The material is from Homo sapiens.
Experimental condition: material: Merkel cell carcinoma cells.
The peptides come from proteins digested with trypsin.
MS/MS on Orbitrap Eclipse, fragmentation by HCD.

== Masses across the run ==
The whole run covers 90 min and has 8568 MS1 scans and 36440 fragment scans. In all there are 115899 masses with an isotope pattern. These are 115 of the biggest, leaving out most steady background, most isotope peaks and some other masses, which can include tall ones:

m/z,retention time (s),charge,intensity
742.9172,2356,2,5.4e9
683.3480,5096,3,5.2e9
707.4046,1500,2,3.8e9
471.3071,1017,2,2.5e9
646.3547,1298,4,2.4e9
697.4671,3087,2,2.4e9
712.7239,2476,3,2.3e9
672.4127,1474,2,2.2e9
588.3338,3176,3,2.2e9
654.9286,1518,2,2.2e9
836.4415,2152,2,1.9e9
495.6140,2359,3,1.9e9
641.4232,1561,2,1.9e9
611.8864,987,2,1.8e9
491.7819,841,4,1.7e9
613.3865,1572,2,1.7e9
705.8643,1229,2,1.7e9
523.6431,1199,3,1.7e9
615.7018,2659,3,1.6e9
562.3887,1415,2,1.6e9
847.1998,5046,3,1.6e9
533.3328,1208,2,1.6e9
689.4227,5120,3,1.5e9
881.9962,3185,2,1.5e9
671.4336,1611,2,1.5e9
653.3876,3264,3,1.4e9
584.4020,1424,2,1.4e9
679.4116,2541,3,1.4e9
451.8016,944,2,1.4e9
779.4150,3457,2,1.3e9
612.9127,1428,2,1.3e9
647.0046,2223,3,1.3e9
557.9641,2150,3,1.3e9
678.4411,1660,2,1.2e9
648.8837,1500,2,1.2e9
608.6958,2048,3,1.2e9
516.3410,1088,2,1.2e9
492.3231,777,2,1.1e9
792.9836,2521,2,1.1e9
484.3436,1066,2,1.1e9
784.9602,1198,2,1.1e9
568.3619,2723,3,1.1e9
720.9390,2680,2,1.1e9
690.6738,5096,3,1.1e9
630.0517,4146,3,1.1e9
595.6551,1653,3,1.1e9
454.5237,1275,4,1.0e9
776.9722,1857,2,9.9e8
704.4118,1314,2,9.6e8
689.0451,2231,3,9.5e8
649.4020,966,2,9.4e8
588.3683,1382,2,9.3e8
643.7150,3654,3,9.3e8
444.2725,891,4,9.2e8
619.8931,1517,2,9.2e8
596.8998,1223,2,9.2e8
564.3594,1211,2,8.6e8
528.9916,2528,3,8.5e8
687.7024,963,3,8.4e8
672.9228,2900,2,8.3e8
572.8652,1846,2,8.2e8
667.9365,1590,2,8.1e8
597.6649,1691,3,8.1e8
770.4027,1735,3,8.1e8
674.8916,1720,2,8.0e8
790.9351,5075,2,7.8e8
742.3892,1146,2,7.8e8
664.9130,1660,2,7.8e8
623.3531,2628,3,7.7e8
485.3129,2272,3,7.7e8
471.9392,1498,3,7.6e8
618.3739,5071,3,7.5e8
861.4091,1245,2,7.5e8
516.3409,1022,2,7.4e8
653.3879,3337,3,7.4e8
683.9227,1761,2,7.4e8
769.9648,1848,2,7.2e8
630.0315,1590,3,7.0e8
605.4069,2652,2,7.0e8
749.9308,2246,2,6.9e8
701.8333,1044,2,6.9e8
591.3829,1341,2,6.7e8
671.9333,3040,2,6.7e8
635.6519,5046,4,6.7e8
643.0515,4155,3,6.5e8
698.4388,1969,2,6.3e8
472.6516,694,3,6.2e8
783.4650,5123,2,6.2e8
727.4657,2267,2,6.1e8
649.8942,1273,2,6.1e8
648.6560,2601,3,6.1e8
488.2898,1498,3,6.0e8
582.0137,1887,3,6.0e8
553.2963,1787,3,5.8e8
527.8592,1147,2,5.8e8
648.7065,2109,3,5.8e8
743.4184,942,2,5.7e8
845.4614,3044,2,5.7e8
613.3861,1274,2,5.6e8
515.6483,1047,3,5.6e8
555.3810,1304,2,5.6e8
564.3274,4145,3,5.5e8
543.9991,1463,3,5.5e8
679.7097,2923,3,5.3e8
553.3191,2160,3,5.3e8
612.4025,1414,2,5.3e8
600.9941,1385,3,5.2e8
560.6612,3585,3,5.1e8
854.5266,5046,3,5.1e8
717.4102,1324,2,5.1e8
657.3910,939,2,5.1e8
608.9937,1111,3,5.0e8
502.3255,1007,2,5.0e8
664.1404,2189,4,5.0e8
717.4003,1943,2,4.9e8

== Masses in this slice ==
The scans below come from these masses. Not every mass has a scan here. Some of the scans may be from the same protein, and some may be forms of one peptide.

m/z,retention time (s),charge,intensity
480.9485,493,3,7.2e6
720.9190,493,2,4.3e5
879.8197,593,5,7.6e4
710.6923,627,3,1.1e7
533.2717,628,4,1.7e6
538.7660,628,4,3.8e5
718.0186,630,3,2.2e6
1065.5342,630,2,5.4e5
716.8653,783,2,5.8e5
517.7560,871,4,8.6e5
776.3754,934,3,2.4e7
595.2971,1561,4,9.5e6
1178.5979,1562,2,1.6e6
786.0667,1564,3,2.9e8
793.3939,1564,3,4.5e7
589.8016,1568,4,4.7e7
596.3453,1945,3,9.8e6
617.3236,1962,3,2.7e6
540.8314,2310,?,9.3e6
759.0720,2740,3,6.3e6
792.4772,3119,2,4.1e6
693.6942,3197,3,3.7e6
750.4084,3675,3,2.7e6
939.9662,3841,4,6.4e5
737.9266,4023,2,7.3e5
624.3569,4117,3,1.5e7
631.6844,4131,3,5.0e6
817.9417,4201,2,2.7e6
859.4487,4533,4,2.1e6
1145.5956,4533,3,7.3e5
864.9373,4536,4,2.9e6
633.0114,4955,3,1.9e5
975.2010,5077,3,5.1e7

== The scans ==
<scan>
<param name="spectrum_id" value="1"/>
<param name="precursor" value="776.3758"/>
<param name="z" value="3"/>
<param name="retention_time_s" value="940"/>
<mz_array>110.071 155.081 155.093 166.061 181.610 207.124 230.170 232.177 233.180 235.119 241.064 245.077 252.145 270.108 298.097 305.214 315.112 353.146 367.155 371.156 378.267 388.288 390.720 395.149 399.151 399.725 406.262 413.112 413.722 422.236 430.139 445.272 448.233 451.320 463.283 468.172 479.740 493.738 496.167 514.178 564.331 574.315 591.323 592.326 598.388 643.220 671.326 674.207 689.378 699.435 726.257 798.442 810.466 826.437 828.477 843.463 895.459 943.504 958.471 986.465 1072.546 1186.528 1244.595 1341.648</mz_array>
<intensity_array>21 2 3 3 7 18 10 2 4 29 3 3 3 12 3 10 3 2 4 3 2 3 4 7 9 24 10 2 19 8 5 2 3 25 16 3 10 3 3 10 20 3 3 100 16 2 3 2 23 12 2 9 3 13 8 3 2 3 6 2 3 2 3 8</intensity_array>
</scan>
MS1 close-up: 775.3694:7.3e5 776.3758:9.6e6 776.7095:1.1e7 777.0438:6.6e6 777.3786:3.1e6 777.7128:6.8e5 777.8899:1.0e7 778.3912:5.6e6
Identified fragments: 451.320 y1; 598.388 y2; 699.435 y3; 828.477 y4; 943.504 y5; 1072.546 y6; 1244.595 y8; 1341.648 y9; 671.326 y9++; 406.262 b1; 463.283 b2; 592.326 b3; 689.378 b4; 826.437 b5; 413.722 b5++; 986.465 b6; 493.738 b6++; 810.466 y4-H2O; 445.272 b2-H2O; 574.315 b3-H2O; 378.267 a1; 564.331 a3; 798.442 a5; 958.471 a6; 155.081 internal-PG; 207.124 internal-PH-CO; 235.119 internal-PH; 245.077 internal-DE; 270.108 internal-PGD; 298.097 internal-HC[+57.0215]; 315.112 internal-C[+57.0215]PG; 395.149 internal-PHC[+57.0215]; 399.151 internal-PGDE; 430.139 internal-C[+57.0215]PGD; 514.178 internal-PGDED; 643.220 internal-PGDEDE; 110.071 imm H; 305.214 intact tag
ID: [+304.2071]-TGEPHC[+57.0215]PGDEDETFK[+304.2071]
Match probability: 0.99
Protein: Carboxypeptidase D (CPD, O75976)

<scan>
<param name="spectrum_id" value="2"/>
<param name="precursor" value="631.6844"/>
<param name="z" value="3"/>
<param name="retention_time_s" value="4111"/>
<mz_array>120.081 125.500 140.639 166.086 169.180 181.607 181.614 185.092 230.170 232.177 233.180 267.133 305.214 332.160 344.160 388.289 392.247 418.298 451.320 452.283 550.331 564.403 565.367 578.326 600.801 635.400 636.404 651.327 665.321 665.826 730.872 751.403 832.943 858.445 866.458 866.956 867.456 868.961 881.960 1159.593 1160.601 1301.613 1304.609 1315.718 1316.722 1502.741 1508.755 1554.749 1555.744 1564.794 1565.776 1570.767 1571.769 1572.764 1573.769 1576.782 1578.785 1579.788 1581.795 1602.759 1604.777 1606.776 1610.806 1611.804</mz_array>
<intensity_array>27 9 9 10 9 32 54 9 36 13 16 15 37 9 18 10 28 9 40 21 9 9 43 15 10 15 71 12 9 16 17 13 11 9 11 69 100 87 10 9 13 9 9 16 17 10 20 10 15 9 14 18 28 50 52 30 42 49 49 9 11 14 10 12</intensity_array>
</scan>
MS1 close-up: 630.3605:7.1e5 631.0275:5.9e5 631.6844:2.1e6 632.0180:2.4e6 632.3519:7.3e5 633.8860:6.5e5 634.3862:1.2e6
Identified fragments: 451.320 y1; 564.403 y2; 1315.718 y8; 751.403 y9++; 392.247 b1; 578.326 b2; 550.331 a2; 120.081 imm F; 305.214 intact tag; 1316.722 y8 iso1
ID: [+304.2071]-SWPFNLEEIK[+304.2071], carrying a sodium ion in place of a proton (+21.982 Da) at an undetermined site
Match probability: 0.30
Protein: Ribonuclease T2 (RNASET2, O00584), if the peptide is right

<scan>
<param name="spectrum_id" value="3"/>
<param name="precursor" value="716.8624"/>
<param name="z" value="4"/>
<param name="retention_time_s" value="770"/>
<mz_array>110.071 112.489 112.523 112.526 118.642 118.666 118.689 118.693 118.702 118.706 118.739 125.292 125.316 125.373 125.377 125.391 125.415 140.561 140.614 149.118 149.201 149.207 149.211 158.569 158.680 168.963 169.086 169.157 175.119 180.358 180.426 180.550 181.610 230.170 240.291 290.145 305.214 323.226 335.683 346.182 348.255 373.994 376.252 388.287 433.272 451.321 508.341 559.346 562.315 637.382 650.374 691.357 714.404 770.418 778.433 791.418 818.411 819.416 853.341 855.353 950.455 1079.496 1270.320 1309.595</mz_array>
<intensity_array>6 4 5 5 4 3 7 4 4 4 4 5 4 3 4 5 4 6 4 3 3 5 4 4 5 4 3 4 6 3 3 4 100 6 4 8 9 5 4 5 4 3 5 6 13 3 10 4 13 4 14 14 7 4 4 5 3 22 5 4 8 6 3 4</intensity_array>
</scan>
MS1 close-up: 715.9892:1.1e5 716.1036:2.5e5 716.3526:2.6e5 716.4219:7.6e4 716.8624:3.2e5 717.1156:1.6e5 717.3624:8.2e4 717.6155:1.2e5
Identified fragments: 451.321 y1; 508.341 y2; 637.382 y3; 650.374 y6++; 714.404 y7++; 778.433 y8++; 433.272 b1; 562.315 b2; 691.357 b3; 819.416 b4; 950.455 b5; 1079.496 b6; 1309.595 b8; 791.418 a4; 305.214 intact tag
ID: [+304.2071]-QEEQMETEQQN[+0.9840]K[+304.2071]DEGK[+304.2071]
Match probability: 0.95
Protein: PC4 and SFRS1-interacting protein (PSIP1, O75475)

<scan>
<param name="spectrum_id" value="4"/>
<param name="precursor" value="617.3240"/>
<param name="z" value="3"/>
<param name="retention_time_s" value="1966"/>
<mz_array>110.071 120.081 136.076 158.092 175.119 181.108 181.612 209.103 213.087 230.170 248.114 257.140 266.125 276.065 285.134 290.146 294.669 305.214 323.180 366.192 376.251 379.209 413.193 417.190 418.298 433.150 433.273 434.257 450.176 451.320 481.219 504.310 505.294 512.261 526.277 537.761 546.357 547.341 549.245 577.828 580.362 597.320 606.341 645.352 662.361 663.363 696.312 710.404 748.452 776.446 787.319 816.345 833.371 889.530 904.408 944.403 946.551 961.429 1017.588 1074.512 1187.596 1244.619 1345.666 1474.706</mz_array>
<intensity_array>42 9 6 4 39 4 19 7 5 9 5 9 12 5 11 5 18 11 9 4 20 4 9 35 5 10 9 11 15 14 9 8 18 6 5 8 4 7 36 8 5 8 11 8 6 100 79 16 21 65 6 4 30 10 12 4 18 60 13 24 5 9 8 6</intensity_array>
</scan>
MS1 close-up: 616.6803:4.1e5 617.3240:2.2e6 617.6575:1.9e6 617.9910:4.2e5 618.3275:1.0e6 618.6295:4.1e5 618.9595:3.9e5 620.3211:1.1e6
Identified fragments: 175.119 y1; 290.146 y2; 450.176 y3; 549.245 y4; 696.312 y5; 833.371 y6; 417.190 y6++; 904.408 y7; 961.429 y8; 481.219 y8++; 1074.512 y9; 537.761 y9++; 1187.596 y10; 1244.619 y11; 1345.666 y12; 1474.706 y13; 376.251 b1; 505.294 b2; 606.341 b3; 663.363 b4; 776.446 b5; 889.530 b6; 946.551 b7; 1017.588 b8; 577.828 b9++; 158.092 y1-NH3; 433.150 y3-NH3; 816.345 y6-NH3; 944.403 y8-NH3; 645.352 b4-H2O; 748.452 a5; 181.108 internal-AH-CO; 209.103 internal-AH; 257.140 internal-HF-CO; 266.125 internal-GAH; 276.065 internal-C[+57.0215]D; 285.134 internal-HF; 379.209 internal-LGAH; 413.193 internal-GAHF; 110.071 imm H; 120.081 imm F; 305.214 intact tag
ID: [+304.2071]-AETGLLGAHFVC[+57.0215]DR
Match probability: 0.99
Protein: Cytochrome b-c1 complex subunit 1, mitochondrial (UQCRC1, P31930)

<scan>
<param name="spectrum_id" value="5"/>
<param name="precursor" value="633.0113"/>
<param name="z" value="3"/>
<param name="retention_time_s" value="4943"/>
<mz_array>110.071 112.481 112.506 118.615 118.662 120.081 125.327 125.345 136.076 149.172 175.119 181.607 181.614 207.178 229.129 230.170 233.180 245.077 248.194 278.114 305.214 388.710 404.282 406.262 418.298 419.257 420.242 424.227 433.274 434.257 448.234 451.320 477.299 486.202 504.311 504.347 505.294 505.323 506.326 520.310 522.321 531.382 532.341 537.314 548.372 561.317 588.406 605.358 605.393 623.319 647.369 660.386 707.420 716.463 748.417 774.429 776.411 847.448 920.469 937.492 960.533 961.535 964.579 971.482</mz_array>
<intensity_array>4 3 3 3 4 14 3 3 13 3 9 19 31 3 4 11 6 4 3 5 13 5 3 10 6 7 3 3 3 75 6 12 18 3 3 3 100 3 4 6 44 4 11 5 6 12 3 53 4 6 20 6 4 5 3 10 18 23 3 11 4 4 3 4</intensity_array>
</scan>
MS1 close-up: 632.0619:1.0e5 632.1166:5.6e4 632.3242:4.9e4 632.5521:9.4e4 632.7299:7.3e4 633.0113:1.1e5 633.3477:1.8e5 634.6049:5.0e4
Identified fragments: 175.119 y1; 448.234 y4; 561.317 y5; 660.386 y6; 774.429 y7; 937.492 y8; 419.257 b2; 532.341 b3; 647.369 b4; 776.411 b5; 847.448 b6; 960.533 b7; 229.129 y2-NH3; 920.469 y8-NH3; 504.347 a3; 748.417 a5; 136.076 imm Y; 305.214 intact tag; 961.535 b7 iso1
ID: [+304.2071]-GGLDEALYNVIAMAR
Match probability: 0.99
Protein: Selenocysteine insertion sequence-binding protein 2-like (SECISBP2L, Q93073)
Probably co-isolated: [+304.2071]-LLGQFTLIGIPPAPR [z=3] - 531.382 b2; 537.314 y5; 588.406 b3; 707.420 y7; 716.463 b4; 964.579 b6

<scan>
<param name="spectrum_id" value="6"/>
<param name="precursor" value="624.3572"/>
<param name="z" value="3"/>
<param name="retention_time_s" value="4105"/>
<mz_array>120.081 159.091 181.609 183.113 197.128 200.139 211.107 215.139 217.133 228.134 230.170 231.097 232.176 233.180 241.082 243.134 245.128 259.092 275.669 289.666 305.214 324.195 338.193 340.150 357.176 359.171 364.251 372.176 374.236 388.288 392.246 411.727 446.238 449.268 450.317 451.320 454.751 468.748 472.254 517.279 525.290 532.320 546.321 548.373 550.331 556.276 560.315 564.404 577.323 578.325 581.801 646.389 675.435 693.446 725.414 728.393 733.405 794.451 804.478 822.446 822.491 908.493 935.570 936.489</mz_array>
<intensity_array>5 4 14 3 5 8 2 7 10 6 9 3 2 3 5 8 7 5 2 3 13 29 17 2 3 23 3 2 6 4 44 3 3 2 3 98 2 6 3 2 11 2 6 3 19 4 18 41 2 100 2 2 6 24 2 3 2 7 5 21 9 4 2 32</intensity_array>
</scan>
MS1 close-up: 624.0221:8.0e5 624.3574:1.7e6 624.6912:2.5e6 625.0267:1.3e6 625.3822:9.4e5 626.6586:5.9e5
Identified fragments: 451.320 y1; 564.404 y2; 693.446 y3; 822.491 y4; 935.570 y5; 392.246 b1; 578.325 b2; 822.446 b4; 936.489 b5; 675.435 y3-H2O; 804.478 y4-H2O; 560.315 b2-H2O; 364.251 a1; 550.331 a2; 794.451 a4; 908.493 a5; 200.139 internal-NL-CO; 215.139 internal-LE-CO; 217.133 internal-PF-CO; 228.134 internal-NL; 231.097 internal-EE-CO; 241.082 internal-EE-H2O; 243.134 internal-LE; 245.128 internal-PF; 259.092 internal-EE; 357.176 internal-NLE; 359.171 internal-PFN; 372.176 internal-LEE; 472.254 internal-PFNL; 120.081 imm F; 159.091 imm W; 305.214 intact tag
ID: [+304.2071]-SWPFNLEEIK[+304.2071]
Match probability: 0.99
Protein: Ribonuclease T2 (RNASET2, O00584)

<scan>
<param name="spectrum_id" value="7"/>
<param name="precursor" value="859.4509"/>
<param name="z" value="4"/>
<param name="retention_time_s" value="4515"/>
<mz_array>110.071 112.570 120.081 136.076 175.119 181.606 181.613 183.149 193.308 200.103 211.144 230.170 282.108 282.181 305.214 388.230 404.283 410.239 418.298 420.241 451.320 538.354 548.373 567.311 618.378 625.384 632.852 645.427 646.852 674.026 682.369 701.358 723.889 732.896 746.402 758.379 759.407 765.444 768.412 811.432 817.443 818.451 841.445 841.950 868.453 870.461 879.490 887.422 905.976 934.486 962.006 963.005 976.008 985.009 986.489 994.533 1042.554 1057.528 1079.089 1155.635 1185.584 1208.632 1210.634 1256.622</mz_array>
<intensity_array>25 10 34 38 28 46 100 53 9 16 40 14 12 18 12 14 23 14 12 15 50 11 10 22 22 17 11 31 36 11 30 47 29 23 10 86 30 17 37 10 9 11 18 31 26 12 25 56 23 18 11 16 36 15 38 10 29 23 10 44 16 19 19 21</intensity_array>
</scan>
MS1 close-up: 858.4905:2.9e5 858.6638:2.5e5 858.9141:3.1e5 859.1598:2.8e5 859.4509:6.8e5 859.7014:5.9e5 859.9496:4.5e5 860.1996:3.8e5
Identified fragments: 175.119 y1; 388.230 y3; 701.358 y6; 758.379 y7; 887.422 y8; 986.489 y9; 1057.528 y10; 1185.584 y11; 1256.622 y12; 420.241 b1; 618.378 b3; 765.444 b4; 879.490 b5; 1042.554 b6; 1155.635 b7; 646.852 b8++; 682.369 b9++; 732.896 b10++; 768.412 b11++; 841.950 b12++; 905.976 b13++; 934.486 b14++; 985.009 b15++; 723.889 b10-H2O++; 759.407 b11-H2O++; 976.008 b15-H2O++; 183.149 internal-PL-CO; 200.103 internal-AQ; 211.144 internal-PL; 282.181 internal-PLA; 410.239 internal-PLAQ; 110.071 imm H; 120.081 imm F; 136.076 imm Y; 305.214 intact tag
ID: [+304.2071]-DVVFNYLHATAFQGTPLAQAVEGPSENVR
Match probability: 0.99
Protein: Cytochrome b-c1 complex subunit 1, mitochondrial (UQCRC1, P31930)

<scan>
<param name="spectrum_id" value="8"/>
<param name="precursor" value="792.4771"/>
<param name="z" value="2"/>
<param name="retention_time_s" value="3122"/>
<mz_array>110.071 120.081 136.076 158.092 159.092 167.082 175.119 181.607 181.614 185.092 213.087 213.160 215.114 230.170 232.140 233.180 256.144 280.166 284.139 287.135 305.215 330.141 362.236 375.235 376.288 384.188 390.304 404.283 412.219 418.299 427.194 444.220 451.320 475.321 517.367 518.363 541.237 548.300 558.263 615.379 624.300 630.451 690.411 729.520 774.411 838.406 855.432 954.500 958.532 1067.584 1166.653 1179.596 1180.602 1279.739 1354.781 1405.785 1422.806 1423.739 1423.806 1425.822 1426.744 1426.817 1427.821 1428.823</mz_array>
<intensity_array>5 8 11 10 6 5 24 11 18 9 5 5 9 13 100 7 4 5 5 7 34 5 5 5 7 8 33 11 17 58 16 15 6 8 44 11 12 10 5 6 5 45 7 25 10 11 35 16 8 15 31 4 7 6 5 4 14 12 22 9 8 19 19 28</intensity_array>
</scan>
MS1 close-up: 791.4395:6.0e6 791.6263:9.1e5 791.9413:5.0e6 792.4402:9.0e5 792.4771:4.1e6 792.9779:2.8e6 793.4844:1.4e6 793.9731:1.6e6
Identified fragments: 175.119 y1; 232.140 y2; 444.220 y4; 558.263 y5; 855.432 y8; 954.500 y9; 1067.584 y10; 1166.653 y11; 418.299 b1; 517.367 b2; 630.451 b3; 729.520 b4; 158.092 y1-NH3; 215.114 y2-NH3; 330.141 y3-NH3; 427.194 y4-NH3; 541.237 y5-NH3; 838.406 y8-NH3; 390.304 a1; 167.082 internal-PS-H2O; 185.092 internal-PS; 213.087 internal-PD; 213.160 internal-VI; 412.219 internal-PSLN; 624.300 internal-PSLNPD; 305.215 intact tag
ID: [+304.2071]-IVIVPSLNPDGR
Match probability: 0.99
Protein: Carboxypeptidase D (CPD, O75976)

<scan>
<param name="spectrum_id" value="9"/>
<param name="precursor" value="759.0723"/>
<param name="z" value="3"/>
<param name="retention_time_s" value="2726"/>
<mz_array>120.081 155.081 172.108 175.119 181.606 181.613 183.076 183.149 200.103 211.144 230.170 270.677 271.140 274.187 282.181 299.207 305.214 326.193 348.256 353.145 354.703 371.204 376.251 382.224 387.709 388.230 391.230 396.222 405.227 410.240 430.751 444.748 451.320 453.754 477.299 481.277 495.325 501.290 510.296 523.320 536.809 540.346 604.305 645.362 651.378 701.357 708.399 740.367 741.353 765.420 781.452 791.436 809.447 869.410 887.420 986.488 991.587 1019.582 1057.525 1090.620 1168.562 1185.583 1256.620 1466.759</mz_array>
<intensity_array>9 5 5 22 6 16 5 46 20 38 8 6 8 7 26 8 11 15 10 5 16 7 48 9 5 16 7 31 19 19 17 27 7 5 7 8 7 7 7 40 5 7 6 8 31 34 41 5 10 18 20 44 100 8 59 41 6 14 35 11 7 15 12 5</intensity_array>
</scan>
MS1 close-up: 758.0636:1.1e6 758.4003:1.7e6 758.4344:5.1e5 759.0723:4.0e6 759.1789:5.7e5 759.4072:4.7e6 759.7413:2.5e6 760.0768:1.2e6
Against scan 7, this peptide measures about 1159.58 Da lighter. Recurring here: that scan's y1, y3, y6, y8, y9, y10, y11 and y12.
Identified fragments: 175.119 y1; 274.187 y2; 388.230 y3; 604.305 y5; 701.357 y6; 887.420 y8; 986.488 y9; 1057.525 y10; 1185.583 y11; 1256.620 y12; 1466.759 y14; 376.251 b1; 523.320 b2; 651.378 b3; 708.399 b4; 809.447 b5; 1019.582 b7; 1090.620 b8; 371.204 y3-NH3; 740.367 y7-H2O; 741.353 y7-NH3; 869.410 y8-H2O; 1168.562 y11-NH3; 791.436 b5-H2O; 348.256 a1; 495.325 a2; 781.452 a5; 991.587 a7; 155.081 internal-GP; 172.108 internal-AQ-CO; 183.149 internal-PL-CO; 200.103 internal-AQ; 211.144 internal-PL; 271.140 internal-AQA; 282.181 internal-PLA; 410.240 internal-PLAQ; 481.277 internal-PLAQA; 120.081 imm F; 305.214 intact tag
ID: [+304.2071]-AFQGTPLAQAVEGPSENVR
Match probability: 0.99
Protein: Cytochrome b-c1 complex subunit 1, mitochondrial (UQCRC1, P31930)

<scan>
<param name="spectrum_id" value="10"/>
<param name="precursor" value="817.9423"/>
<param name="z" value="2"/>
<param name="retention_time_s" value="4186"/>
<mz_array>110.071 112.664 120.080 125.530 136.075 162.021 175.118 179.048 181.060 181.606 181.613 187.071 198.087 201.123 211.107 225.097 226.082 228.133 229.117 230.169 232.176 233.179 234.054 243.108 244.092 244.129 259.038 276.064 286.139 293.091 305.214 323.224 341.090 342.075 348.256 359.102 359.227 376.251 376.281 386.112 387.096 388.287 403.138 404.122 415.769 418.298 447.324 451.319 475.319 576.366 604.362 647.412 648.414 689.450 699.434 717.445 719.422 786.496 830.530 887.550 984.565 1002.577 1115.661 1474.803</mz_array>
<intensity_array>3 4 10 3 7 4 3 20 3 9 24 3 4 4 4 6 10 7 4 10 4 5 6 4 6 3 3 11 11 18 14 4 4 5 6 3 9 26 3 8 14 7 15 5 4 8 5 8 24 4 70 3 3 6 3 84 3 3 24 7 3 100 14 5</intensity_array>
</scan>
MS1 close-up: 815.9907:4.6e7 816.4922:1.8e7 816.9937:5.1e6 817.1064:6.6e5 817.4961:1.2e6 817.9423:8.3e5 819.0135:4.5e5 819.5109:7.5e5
Identified fragments: 179.048 y1; 293.091 y2; 376.251 b1; 475.319 b2; 604.362 b3; 717.445 b4; 830.530 b5; 887.550 b6; 1002.577 b7; 1115.661 b8; 276.064 y2-NH3; 403.138 y3-H2O; 404.122 y3-NH3; 699.434 b4-H2O; 984.565 b7-H2O; 348.256 a1; 447.324 a2; 576.366 a3; 689.450 a4; 201.123 internal-VE-CO; 211.107 internal-VE-H2O; 228.133 internal-VQ; 229.117 internal-VE; 243.108 internal-QN; 286.139 internal-LGD; 305.214 intact tag
ID: [+304.2071]-AVELLGDIVQNC[+57.0215]
Match probability: 0.99
Protein: Cytochrome b-c1 complex subunit 1, mitochondrial (UQCRC1, P31930)

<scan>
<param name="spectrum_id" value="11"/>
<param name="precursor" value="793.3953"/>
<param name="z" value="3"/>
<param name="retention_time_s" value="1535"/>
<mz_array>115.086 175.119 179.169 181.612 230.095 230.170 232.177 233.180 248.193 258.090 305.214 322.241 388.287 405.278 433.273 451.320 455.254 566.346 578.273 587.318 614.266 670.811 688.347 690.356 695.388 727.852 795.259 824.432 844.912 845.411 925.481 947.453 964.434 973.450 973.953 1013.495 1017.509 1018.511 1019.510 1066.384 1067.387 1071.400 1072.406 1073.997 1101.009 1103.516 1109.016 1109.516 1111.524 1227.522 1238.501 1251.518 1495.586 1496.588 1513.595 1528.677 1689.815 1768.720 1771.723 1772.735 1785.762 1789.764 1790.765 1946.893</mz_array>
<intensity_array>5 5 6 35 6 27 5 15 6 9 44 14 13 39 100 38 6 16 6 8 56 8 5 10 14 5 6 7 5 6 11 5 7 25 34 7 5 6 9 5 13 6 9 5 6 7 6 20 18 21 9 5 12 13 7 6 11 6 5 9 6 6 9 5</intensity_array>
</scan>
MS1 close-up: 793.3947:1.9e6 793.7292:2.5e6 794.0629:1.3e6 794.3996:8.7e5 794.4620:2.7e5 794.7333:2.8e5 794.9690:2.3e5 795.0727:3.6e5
Identified fragments: 451.320 y1; 566.346 y2; 695.388 y3; 824.432 y4; 925.481 y5; 688.347 y9++; 844.912 y12++; 973.450 y14++; 433.273 b1; 690.356 b3; 1227.522 b8; 405.278 a1; 305.214 intact tag; 845.411 y12++ iso1; 973.953 y14++ iso1
ID: [+304.2071]-QPC[+57.0215]PSESDIITEEDK[+304.2071] + a sodium ion in place of a proton (+21.982 Da) (site open)
Match probability: 0.90
Protein: PC4 and SFRS1-interacting protein (PSIP1, O75475)

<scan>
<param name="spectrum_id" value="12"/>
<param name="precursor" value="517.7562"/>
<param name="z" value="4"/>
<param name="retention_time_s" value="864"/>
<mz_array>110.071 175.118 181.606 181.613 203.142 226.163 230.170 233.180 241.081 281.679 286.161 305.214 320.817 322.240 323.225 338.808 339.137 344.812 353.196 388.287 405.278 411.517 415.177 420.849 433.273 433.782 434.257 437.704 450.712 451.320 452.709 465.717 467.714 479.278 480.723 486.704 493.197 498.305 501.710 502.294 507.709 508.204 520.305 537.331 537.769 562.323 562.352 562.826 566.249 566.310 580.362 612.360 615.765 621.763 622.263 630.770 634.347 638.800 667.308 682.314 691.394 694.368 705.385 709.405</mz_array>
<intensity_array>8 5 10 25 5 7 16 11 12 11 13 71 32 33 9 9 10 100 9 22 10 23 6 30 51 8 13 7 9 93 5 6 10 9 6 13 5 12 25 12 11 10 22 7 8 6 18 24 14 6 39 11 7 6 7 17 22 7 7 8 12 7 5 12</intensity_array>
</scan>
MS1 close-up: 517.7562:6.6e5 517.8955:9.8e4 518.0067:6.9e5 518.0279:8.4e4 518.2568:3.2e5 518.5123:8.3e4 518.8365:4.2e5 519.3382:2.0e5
Identified fragments: 451.320 y1; 226.163 y1++; 580.362 y2; 709.405 y3; 537.769 y6++; 638.800 y8++; 682.314 y9++; 433.273 b1; 520.305 b2; 634.347 b3; 705.385 b4; 562.352 y2-H2O; 281.679 y2-H2O++; 691.394 y3-H2O; 502.294 b2-H2O; 405.278 a1; 305.214 intact tag
ID: [+304.2071]-QSNASSDVEVEEK[+304.2071] plus a calcium ion in place of two protons (+37.947 Da), site not determined
Match probability: 0.90
Protein: PC4 and SFRS1-interacting protein (PSIP1, O75475)

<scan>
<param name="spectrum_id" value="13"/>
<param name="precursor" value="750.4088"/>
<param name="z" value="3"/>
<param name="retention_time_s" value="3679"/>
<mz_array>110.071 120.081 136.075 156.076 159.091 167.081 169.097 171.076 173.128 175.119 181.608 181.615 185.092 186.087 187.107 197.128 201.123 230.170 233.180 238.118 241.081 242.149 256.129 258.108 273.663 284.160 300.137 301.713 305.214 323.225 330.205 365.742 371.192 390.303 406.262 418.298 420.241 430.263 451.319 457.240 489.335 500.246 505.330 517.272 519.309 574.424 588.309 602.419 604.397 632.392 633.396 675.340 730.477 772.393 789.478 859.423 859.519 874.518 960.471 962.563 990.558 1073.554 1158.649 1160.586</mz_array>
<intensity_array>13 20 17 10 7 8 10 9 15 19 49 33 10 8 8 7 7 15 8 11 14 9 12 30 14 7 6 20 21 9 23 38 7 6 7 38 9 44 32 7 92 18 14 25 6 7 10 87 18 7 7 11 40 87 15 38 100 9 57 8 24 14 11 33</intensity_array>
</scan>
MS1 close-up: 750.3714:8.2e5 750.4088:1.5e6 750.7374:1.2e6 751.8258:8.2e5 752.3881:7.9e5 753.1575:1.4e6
Identified fragments: 175.119 y1; 517.272 y5; 588.309 y6; 675.340 y7; 772.393 y8; 859.423 y9; 960.471 y10; 1073.554 y11; 1160.586 y12; 418.298 b1; 489.335 b2; 602.419 b3; 730.477 b4; 859.519 b5; 990.558 b6; 500.246 y5-NH3; 1158.649 b8-H2O; 390.303 a1; 574.424 a3; 962.563 a6; 167.081 internal-SP-H2O; 169.097 internal-AP; 173.128 internal-SL-CO; 185.092 internal-SP; 187.107 internal-VS; 201.123 internal-SL; 238.118 internal-PSA-H2O; 242.149 internal-IQ; 256.129 internal-PSA; 258.108 internal-QE; 371.192 internal-IQE; 305.214 intact tag
ID: [+304.2071]-LAIQEMVSLTSPSAPASSR
Match probability: 0.99
Protein: Liprin-alpha-3 (PPFIA3, O75145)

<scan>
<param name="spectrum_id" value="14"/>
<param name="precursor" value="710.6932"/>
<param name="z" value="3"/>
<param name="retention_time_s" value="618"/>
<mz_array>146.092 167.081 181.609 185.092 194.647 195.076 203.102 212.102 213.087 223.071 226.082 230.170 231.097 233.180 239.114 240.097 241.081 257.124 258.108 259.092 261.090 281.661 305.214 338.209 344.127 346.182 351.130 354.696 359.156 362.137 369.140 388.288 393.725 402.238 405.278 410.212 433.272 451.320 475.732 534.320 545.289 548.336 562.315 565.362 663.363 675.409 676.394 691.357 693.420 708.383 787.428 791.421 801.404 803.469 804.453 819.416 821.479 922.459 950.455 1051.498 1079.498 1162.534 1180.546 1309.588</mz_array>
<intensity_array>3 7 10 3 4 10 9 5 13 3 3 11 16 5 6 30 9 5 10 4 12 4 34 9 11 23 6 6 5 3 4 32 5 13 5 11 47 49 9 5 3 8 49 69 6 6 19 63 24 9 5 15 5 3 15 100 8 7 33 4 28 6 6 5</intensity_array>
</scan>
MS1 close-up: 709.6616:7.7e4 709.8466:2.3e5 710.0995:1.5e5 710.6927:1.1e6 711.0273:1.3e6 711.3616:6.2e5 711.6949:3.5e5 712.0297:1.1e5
Against scan 3, the neutral mass is about 734.36 Da lighter. Recurring here: scan 3's b1, b2, b3, b4, b5, b6, b8 and y1.
Identified fragments: 451.320 y1; 565.362 y2; 693.420 y3; 821.479 y4; 433.272 b1; 562.315 b2; 691.357 b3; 819.416 b4; 950.455 b5; 1079.498 b6; 1180.546 b7; 1309.588 b8; 548.336 y2-NH3; 675.409 y3-H2O; 676.394 y3-NH3; 803.469 y4-H2O; 804.453 y4-NH3; 545.289 b2-NH3; 801.404 b4-H2O; 1162.534 b7-H2O; 405.278 a1; 534.320 a2; 663.363 a3; 791.421 a4; 922.459 a5; 1051.498 a6; 203.102 internal-ET-CO; 213.087 internal-ET-H2O; 231.097 internal-ET; 240.097 internal-EQ-H2O; 241.081 internal-EE-H2O; 257.124 internal-QQ; 258.108 internal-EQ; 259.092 internal-EE; 261.090 internal-ME; 344.127 internal-MET-H2O; 359.156 internal-TEQ; 362.137 internal-MET; 305.214 intact tag
ID: [+304.2071]-QEEQMETEQQNK[+304.2071]
Match probability: 0.99
Protein: PC4 and SFRS1-interacting protein (PSIP1, O75475)

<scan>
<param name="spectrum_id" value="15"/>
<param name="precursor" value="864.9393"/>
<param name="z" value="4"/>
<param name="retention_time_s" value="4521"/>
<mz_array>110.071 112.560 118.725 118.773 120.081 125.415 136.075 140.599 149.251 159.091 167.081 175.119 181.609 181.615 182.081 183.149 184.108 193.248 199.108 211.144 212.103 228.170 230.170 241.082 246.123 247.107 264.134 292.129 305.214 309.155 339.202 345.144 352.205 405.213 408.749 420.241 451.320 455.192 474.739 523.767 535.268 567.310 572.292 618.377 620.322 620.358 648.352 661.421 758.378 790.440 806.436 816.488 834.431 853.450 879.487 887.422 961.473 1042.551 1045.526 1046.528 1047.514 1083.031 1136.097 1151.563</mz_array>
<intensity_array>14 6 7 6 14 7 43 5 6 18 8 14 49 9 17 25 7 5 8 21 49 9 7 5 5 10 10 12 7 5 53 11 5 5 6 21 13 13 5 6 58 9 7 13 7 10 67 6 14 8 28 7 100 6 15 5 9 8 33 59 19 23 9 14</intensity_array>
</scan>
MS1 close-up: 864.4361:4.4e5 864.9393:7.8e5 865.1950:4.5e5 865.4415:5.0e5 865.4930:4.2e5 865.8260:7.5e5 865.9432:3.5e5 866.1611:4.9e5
Identified fragments: 175.119 y1; 758.378 y7; 961.473 y18++; 1047.514 y20++; 1083.031 y21++; 1151.563 y22++; 420.241 b1; 618.377 b3; 879.487 b5; 1042.551 b6; 110.071 imm H; 120.081 imm F; 136.075 imm Y; 305.214 intact tag
ID: [+304.2071]-DVVFNYLHATAFQGTPLAQAVEGPSENVR plus a sodium ion in place of a proton (+21.982 Da), site not determined
Match probability: 0.40
Protein: Cytochrome b-c1 complex subunit 1, mitochondrial (UQCRC1, P31930), if the peptide is right

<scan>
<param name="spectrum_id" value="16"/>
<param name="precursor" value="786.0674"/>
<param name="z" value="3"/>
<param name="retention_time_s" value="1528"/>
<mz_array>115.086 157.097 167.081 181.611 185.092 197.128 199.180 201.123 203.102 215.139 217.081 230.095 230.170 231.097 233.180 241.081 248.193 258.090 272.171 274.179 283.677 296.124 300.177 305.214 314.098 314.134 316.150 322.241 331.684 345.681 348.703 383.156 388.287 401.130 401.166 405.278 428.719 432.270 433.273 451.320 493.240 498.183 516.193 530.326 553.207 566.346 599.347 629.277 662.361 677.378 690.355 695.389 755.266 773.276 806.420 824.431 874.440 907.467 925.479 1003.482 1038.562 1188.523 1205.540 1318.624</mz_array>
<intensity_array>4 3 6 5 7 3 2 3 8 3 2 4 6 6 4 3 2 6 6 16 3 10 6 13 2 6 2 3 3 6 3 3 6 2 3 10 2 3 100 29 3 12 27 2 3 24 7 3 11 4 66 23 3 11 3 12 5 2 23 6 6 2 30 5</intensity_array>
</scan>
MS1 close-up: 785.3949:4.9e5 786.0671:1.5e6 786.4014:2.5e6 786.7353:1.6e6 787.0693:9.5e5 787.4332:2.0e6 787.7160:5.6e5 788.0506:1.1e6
Against scan 11, the neutral mass is about 21.98 Da lighter. The peaks in common include scan 11's b1, b3, y1, y2, y3, y4 and y5. Moved by the same mass: scan 11's b8 to 1205.540.
Identified fragments: 451.320 y1; 566.346 y2; 283.677 y2++; 695.389 y3; 824.431 y4; 925.479 y5; 1038.562 y6; 433.273 b1; 530.326 b2; 690.355 b3; 874.440 b5; 1003.482 b6; 1205.540 b8; 1318.624 b9; 677.378 y3-H2O; 806.420 y4-H2O; 907.467 y5-H2O; 1188.523 b8-NH3; 405.278 a1; 662.361 a3; 157.097 internal-PS-CO; 167.081 internal-PS-H2O; 185.092 internal-PS; 197.128 internal-IT-H2O; 203.102 internal-TE-CO; 215.139 internal-IT; 217.081 internal-SE; 230.095 internal-PC[+57.0215]-CO; 231.097 internal-TE; 258.090 internal-PC[+57.0215]; 296.124 internal-PSE-H2O; 314.134 internal-PSE; 316.150 internal-SDI; 401.166 internal-PSES; 516.193 internal-PSESD; 629.277 internal-PSESDI; 305.214 intact tag
ID: [+304.2071]-QPC[+57.0215]PSESDIITEEDK[+304.2071]
Match probability: 0.99
Protein: PC4 and SFRS1-interacting protein (PSIP1, O75475)

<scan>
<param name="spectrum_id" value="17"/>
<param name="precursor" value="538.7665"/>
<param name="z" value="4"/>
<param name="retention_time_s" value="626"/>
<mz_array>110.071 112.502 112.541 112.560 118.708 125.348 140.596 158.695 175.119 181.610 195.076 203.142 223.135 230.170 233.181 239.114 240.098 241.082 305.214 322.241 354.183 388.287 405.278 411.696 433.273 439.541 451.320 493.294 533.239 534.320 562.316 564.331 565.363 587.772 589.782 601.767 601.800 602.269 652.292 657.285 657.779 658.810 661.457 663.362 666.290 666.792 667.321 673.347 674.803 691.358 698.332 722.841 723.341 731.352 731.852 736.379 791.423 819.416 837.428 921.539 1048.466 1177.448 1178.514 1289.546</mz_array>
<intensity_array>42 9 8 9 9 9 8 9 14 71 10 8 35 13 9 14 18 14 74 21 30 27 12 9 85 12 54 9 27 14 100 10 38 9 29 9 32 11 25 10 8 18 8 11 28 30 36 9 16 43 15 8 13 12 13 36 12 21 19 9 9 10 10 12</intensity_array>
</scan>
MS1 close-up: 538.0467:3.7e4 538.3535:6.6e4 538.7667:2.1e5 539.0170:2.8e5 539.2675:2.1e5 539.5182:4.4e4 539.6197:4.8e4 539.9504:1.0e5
Compared with scan 14, this peptide measures about 21.98 Da heavier. The peaks in common include scan 14's b1, b2, b3, b4, y1 and y2.
Identified fragments: 451.320 y1; 565.363 y2; 601.800 y7++; 667.321 y8++; 731.352 y9++; 433.273 b1; 562.316 b2; 691.358 b3; 819.416 b4; 658.810 y8-NH3++; 722.841 y9-NH3++; 673.347 b3-H2O; 405.278 a1; 534.320 a2; 663.362 a3; 791.423 a4; 305.214 intact tag; 723.341 y9-NH3++ iso1; 731.852 y9++ iso1
ID: [+304.2071]-QEEQMETEQQNK[+304.2071] with a sodium ion in place of a proton (+21.982 Da); the site is not settled
Match probability: 0.90
Protein: PC4 and SFRS1-interacting protein (PSIP1, O75475)

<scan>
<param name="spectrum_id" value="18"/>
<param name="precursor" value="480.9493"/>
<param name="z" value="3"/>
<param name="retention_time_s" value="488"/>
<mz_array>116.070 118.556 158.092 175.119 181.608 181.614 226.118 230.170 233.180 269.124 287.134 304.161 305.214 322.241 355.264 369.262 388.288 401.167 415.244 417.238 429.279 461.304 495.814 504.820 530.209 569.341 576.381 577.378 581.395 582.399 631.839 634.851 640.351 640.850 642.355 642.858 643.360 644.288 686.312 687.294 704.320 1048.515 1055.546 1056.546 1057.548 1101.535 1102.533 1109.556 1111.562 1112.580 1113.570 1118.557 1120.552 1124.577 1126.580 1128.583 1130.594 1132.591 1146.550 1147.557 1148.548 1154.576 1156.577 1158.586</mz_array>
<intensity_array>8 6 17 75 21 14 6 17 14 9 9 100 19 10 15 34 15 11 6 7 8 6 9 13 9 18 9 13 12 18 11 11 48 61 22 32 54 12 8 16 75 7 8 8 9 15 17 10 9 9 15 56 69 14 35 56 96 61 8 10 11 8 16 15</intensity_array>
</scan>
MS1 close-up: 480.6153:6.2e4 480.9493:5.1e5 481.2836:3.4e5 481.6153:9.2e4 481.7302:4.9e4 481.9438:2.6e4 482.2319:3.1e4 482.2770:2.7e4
Identified fragments: 175.119 y1; 304.161 y2; 704.320 y6; 369.262 b1++; 461.304 b3++; 504.820 b4++; 569.341 b5++; 158.092 y1-NH3; 287.134 y2-NH3; 686.312 y6-H2O; 687.294 y6-NH3; 495.814 b4-H2O++; 401.167 internal-PSSE; 530.209 internal-PSSEE; 305.214 intact tag
ID: [+304.2071]-K[+304.2071]PSSEER
Match probability: 0.98
Protein: PC4 and SFRS1-interacting protein (PSIP1, O75475)

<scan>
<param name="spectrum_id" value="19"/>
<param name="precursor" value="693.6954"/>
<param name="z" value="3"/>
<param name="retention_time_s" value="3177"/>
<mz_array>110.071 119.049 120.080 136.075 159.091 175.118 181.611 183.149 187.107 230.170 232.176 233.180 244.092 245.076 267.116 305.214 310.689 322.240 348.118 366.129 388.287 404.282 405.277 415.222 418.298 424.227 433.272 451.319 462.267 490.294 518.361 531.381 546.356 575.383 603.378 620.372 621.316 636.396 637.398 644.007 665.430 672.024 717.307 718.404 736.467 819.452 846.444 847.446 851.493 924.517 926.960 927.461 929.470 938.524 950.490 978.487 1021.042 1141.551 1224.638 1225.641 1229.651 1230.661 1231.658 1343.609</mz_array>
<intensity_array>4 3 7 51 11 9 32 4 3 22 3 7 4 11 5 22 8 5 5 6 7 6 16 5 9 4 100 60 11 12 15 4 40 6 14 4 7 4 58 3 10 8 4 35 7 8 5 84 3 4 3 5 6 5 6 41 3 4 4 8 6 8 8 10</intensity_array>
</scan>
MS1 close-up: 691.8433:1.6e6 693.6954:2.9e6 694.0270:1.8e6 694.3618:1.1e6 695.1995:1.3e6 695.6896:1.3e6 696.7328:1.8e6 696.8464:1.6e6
Identified fragments: 451.319 y1; 637.398 y2; 736.467 y3; 851.493 y4; 938.524 y5; 433.272 b1; 490.294 b2; 603.378 b3; 718.404 b4; 847.446 b5; 978.487 b6; 1141.551 b7; 1343.609 b9; 620.372 y2-NH3; 310.689 y2-NH3++; 405.277 a1; 575.383 a3; 819.452 a5; 950.490 a6; 245.076 internal-DE; 348.118 internal-YSD-H2O; 366.129 internal-YSD; 136.075 imm Y; 159.091 imm W; 305.214 intact tag
ID: [+304.2071]-QGLDEMYSDVWK[+304.2071]
Match probability: 0.99
Protein: RUN and FYVE domain-containing protein 1 (RUFY1, Q96T51)

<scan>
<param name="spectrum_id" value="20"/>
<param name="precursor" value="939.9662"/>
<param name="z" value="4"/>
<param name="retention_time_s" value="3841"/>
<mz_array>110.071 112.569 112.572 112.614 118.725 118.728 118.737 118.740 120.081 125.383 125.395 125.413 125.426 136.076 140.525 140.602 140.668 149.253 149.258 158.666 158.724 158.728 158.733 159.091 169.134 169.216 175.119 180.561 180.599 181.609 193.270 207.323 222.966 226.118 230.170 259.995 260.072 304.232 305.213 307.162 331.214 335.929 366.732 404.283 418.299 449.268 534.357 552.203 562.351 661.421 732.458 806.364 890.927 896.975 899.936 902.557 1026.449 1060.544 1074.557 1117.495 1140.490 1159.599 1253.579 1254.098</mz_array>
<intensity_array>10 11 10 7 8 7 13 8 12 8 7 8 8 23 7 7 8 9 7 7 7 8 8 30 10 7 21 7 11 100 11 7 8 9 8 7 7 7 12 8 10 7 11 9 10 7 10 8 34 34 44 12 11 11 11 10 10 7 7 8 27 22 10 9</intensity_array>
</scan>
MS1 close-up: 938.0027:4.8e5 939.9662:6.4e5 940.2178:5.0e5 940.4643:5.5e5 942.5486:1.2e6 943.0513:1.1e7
Identified fragments: 175.119 y1; 806.364 y7; 1026.449 y9; 1140.490 y10; 1253.579 y11; 449.268 b2; 562.351 b3; 661.421 b4; 732.458 b5; 902.557 b7; 896.975 b15++; 1074.557 b18++; 1159.599 b20++; 534.357 a3; 120.081 imm F; 136.076 imm Y; 159.091 imm W; 305.213 intact tag
ID: [+304.2071]-GSLVALGFSDGQEARPEEIGWLNGYNETTGER
Match probability: 0.90
Protein: Phosphatidylinositol 3-kinase regulatory subunit alpha (PIK3R1, P27986)

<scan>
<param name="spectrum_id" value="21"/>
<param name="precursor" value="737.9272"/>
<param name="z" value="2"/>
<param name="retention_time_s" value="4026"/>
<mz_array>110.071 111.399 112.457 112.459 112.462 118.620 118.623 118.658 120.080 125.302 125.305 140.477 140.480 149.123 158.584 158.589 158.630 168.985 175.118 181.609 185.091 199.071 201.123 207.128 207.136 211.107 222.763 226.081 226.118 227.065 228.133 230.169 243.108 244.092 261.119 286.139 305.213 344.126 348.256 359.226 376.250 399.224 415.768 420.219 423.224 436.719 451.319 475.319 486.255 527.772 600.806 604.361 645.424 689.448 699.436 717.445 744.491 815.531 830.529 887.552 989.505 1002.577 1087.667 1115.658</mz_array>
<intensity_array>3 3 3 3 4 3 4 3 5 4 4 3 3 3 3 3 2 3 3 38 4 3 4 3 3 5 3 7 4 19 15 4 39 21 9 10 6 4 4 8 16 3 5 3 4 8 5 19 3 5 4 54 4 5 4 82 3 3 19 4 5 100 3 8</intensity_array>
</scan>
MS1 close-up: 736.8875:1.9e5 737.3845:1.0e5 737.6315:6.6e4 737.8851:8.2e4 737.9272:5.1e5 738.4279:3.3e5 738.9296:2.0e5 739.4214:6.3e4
Relative to scan 10, the neutral mass is about 160.03 Da lighter. The peaks in common include scan 10's b1, b2, b3, b4, b5, b6, b7 and b8.
Identified fragments: 261.119 y2; 376.250 b1; 475.319 b2; 604.361 b3; 717.445 b4; 830.529 b5; 887.552 b6; 1002.577 b7; 1115.658 b8; 243.108 y2-H2O; 244.092 y2-NH3; 699.436 b4-H2O; 348.256 a1; 689.448 a4; 1087.667 a8; 228.133 internal-VQ; 286.139 internal-LGD; 399.224 internal-LLGD; 305.213 intact tag
ID: [+304.2071]-AVELLGDIVQN
Match probability: 0.99
Protein: Cytochrome b-c1 complex subunit 1, mitochondrial (UQCRC1, P31930)

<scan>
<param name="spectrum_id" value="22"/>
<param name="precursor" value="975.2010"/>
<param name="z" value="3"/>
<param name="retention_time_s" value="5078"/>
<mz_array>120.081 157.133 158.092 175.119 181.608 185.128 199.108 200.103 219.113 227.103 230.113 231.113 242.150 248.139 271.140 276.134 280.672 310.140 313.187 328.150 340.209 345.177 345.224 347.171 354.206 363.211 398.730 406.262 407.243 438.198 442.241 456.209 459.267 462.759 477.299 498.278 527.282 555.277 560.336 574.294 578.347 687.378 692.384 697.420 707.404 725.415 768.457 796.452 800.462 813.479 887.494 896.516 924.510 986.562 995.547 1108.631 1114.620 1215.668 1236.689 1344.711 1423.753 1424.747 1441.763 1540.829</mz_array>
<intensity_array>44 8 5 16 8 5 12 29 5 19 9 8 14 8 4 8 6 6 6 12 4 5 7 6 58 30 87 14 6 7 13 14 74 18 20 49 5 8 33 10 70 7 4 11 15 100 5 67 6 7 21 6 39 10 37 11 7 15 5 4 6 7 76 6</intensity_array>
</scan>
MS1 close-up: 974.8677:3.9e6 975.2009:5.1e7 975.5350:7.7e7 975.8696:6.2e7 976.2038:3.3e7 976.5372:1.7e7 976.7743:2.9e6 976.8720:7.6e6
Identified fragments: 175.119 y1; 345.224 y3; 459.267 y4; 574.294 y5; 687.378 y6; 800.462 y7; 887.494 y8; 986.562 y9; 1114.620 y10; 1215.668 y11; 1344.711 y12; 1441.763 y13; 1540.829 y14; 406.262 b1; 477.299 b2; 578.347 b3; 725.415 b4; 796.452 b5; 924.510 b6; 995.547 b7; 1108.631 b8; 1236.689 b9; 158.092 y1-NH3; 442.241 y4-NH3; 1423.753 y13-H2O; 1424.747 y13-NH3; 560.336 b3-H2O; 707.404 b4-H2O; 697.420 a4; 768.457 a5; 896.516 a6; 157.133 internal-AL-CO; 185.128 internal-AL; 199.108 internal-PE-CO; 200.103 internal-AQ; 219.113 internal-FA; 227.103 internal-PE; 230.113 internal-TQ; 242.150 internal-LQ; 248.139 internal-QF-CO; 271.140 internal-AQA; 276.134 internal-QF; 310.140 internal-PET-H2O; 313.187 internal-QAL; 328.150 internal-PET; 347.171 internal-FAQ; 456.209 internal-PETQ; 555.277 internal-PETQV; 120.081 imm F
ID: [+304.2071]-TATFAQALQFVPETQVSLLDNGLR
Match probability: 0.99
Protein: Cytochrome b-c1 complex subunit 1, mitochondrial (UQCRC1, P31930)

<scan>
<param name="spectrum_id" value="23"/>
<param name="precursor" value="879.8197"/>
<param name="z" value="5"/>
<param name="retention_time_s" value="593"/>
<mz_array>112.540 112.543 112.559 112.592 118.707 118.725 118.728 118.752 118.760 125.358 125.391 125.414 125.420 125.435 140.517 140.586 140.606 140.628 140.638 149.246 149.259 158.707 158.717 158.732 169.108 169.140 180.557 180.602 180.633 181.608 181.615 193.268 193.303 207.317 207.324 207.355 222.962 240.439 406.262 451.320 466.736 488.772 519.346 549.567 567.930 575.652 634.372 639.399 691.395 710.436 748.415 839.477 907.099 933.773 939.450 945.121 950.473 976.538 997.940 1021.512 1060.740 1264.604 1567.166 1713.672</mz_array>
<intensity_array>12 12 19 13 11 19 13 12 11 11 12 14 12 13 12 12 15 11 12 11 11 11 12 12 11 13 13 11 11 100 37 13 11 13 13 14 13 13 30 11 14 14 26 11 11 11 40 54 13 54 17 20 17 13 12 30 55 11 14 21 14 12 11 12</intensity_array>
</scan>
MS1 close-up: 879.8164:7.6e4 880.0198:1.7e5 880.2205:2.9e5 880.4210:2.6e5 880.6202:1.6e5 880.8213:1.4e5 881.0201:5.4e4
Identified fragments: 451.320 y1; 639.399 y3; 710.436 y4; 839.477 y5; 976.538 y6; 488.772 y6++; 575.652 y10+++; 406.262 b1; 519.346 b2; 634.372 b3; 691.395 b4; 748.415 b5; 950.473 b7; 1021.512 b8; 1264.604 b10
ID: [+304.2071]-TLN[+0.9840]GGSDAQDGNQPQHNGESNEDSK[+304.2071]DNHEASTK[+304.2071]
Match probability: 0.90
Protein: PC4 and SFRS1-interacting protein (PSIP1, O75475)

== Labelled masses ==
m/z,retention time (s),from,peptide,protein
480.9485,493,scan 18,[+304.2071]-K[+304.2071]PSSEER,PSIP1
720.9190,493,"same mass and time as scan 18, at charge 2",[+304.2071]-K[+304.2071]PSSEER,PSIP1
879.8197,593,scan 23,[+304.2071]-TLN[+0.9840]GGSDAQDGNQPQHNGESNEDSK[+304.2071]DNHEASTK[+304.2071],PSIP1
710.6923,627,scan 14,[+304.2071]-QEEQMETEQQNK[+304.2071],PSIP1
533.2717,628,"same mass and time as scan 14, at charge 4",[+304.2071]-QEEQMETEQQNK[+304.2071],PSIP1
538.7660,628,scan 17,[+304.2071]-QEEQMETEQQNK[+304.2071] with a sodium ion in place of a proton (+21.982 Da) (unlocalised),PSIP1
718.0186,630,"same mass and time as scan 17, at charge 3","[+304.2071]-QEEQMETEQQNK[+304.2071] and a sodium ion in place of a proton (+21.982 Da), position not fixed by the fragments",PSIP1
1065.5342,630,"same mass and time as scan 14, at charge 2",[+304.2071]-QEEQMETEQQNK[+304.2071],PSIP1
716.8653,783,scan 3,[+304.2071]-QEEQMETEQQN[+0.9840]K[+304.2071]DEGK[+304.2071],PSIP1
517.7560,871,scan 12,[+304.2071]-QSNASSDVEVEEK[+304.2071] + a calcium ion in place of two protons (+37.947 Da) (site open),PSIP1
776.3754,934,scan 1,[+304.2071]-TGEPHC[+57.0215]PGDEDETFK[+304.2071],CPD
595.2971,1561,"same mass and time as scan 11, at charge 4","[+304.2071]-QPC[+57.0215]PSESDIITEEDK[+304.2071] plus a sodium ion in place of a proton (+21.982 Da), site not determined",PSIP1
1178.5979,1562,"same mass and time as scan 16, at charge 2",[+304.2071]-QPC[+57.0215]PSESDIITEEDK[+304.2071],PSIP1
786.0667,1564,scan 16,[+304.2071]-QPC[+57.0215]PSESDIITEEDK[+304.2071],PSIP1
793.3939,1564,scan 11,"[+304.2071]-QPC[+57.0215]PSESDIITEEDK[+304.2071] and a sodium ion in place of a proton (+21.982 Da), position not fixed by the fragments",PSIP1
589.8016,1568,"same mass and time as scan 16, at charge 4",[+304.2071]-QPC[+57.0215]PSESDIITEEDK[+304.2071],PSIP1
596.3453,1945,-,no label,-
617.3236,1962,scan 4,[+304.2071]-AETGLLGAHFVC[+57.0215]DR,UQCRC1
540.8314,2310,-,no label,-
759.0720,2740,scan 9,[+304.2071]-AFQGTPLAQAVEGPSENVR,UQCRC1
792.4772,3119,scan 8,[+304.2071]-IVIVPSLNPDGR,CPD
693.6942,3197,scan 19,[+304.2071]-QGLDEMYSDVWK[+304.2071],RUFY1
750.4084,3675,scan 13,[+304.2071]-LAIQEMVSLTSPSAPASSR,PPFIA3
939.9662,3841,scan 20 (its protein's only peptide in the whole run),[+304.2071]-GSLVALGFSDGQEARPEEIGWLNGYNETTGER,PIK3R1 (rests on one peptide)
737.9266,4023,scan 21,[+304.2071]-AVELLGDIVQN,UQCRC1
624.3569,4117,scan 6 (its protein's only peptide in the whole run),[+304.2071]-SWPFNLEEIK[+304.2071],RNASET2 (rests on one peptide)
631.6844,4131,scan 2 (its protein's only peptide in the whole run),[+304.2071]-SWPFNLEEIK[+304.2071] with a sodium ion in place of a proton (+21.982 Da); the site is not settled (only a guess),"RNASET2, if the peptide is right (rests on one peptide)"
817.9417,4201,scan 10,[+304.2071]-AVELLGDIVQNC[+57.0215],UQCRC1
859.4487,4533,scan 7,[+304.2071]-DVVFNYLHATAFQGTPLAQAVEGPSENVR,UQCRC1
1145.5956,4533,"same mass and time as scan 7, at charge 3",[+304.2071]-DVVFNYLHATAFQGTPLAQAVEGPSENVR,UQCRC1
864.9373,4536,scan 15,[+304.2071]-DVVFNYLHATAFQGTPLAQAVEGPSENVR with a sodium ion in place of a proton (+21.982 Da) (unlocalised) (only a guess),"UQCRC1, if the peptide is right"
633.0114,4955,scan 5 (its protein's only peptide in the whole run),[+304.2071]-GGLDEALYNVIAMAR,SECISBP2L (rests on one peptide)
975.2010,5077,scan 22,[+304.2071]-TATFAQALQFVPETQVSLLDNGLR,UQCRC1

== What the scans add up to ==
- Scans 1 and 8: 2 peptides of Carboxypeptidase D (CPD, O75976). These scans cover residues 304-318 and 1030-1041 of its 1380 residues.
- Scans 3, 11, 12, 14, 16, 17, 18 and 23: 6 peptides of PC4 and SFRS1-interacting protein (PSIP1, O75475). These scans cover residues 101-113, 202-216, 318-333, 477-509 and 511-517 of its 530 residues.
- Scans 4, 7, 9, 10, 21 and 22: 6 peptides of Cytochrome b-c1 complex subunit 1, mitochondrial (UQCRC1, P31930). These scans cover residues 35-58, 143-154, 181-209 and 349-362 of its 480 residues. Scan 15 may belong here too.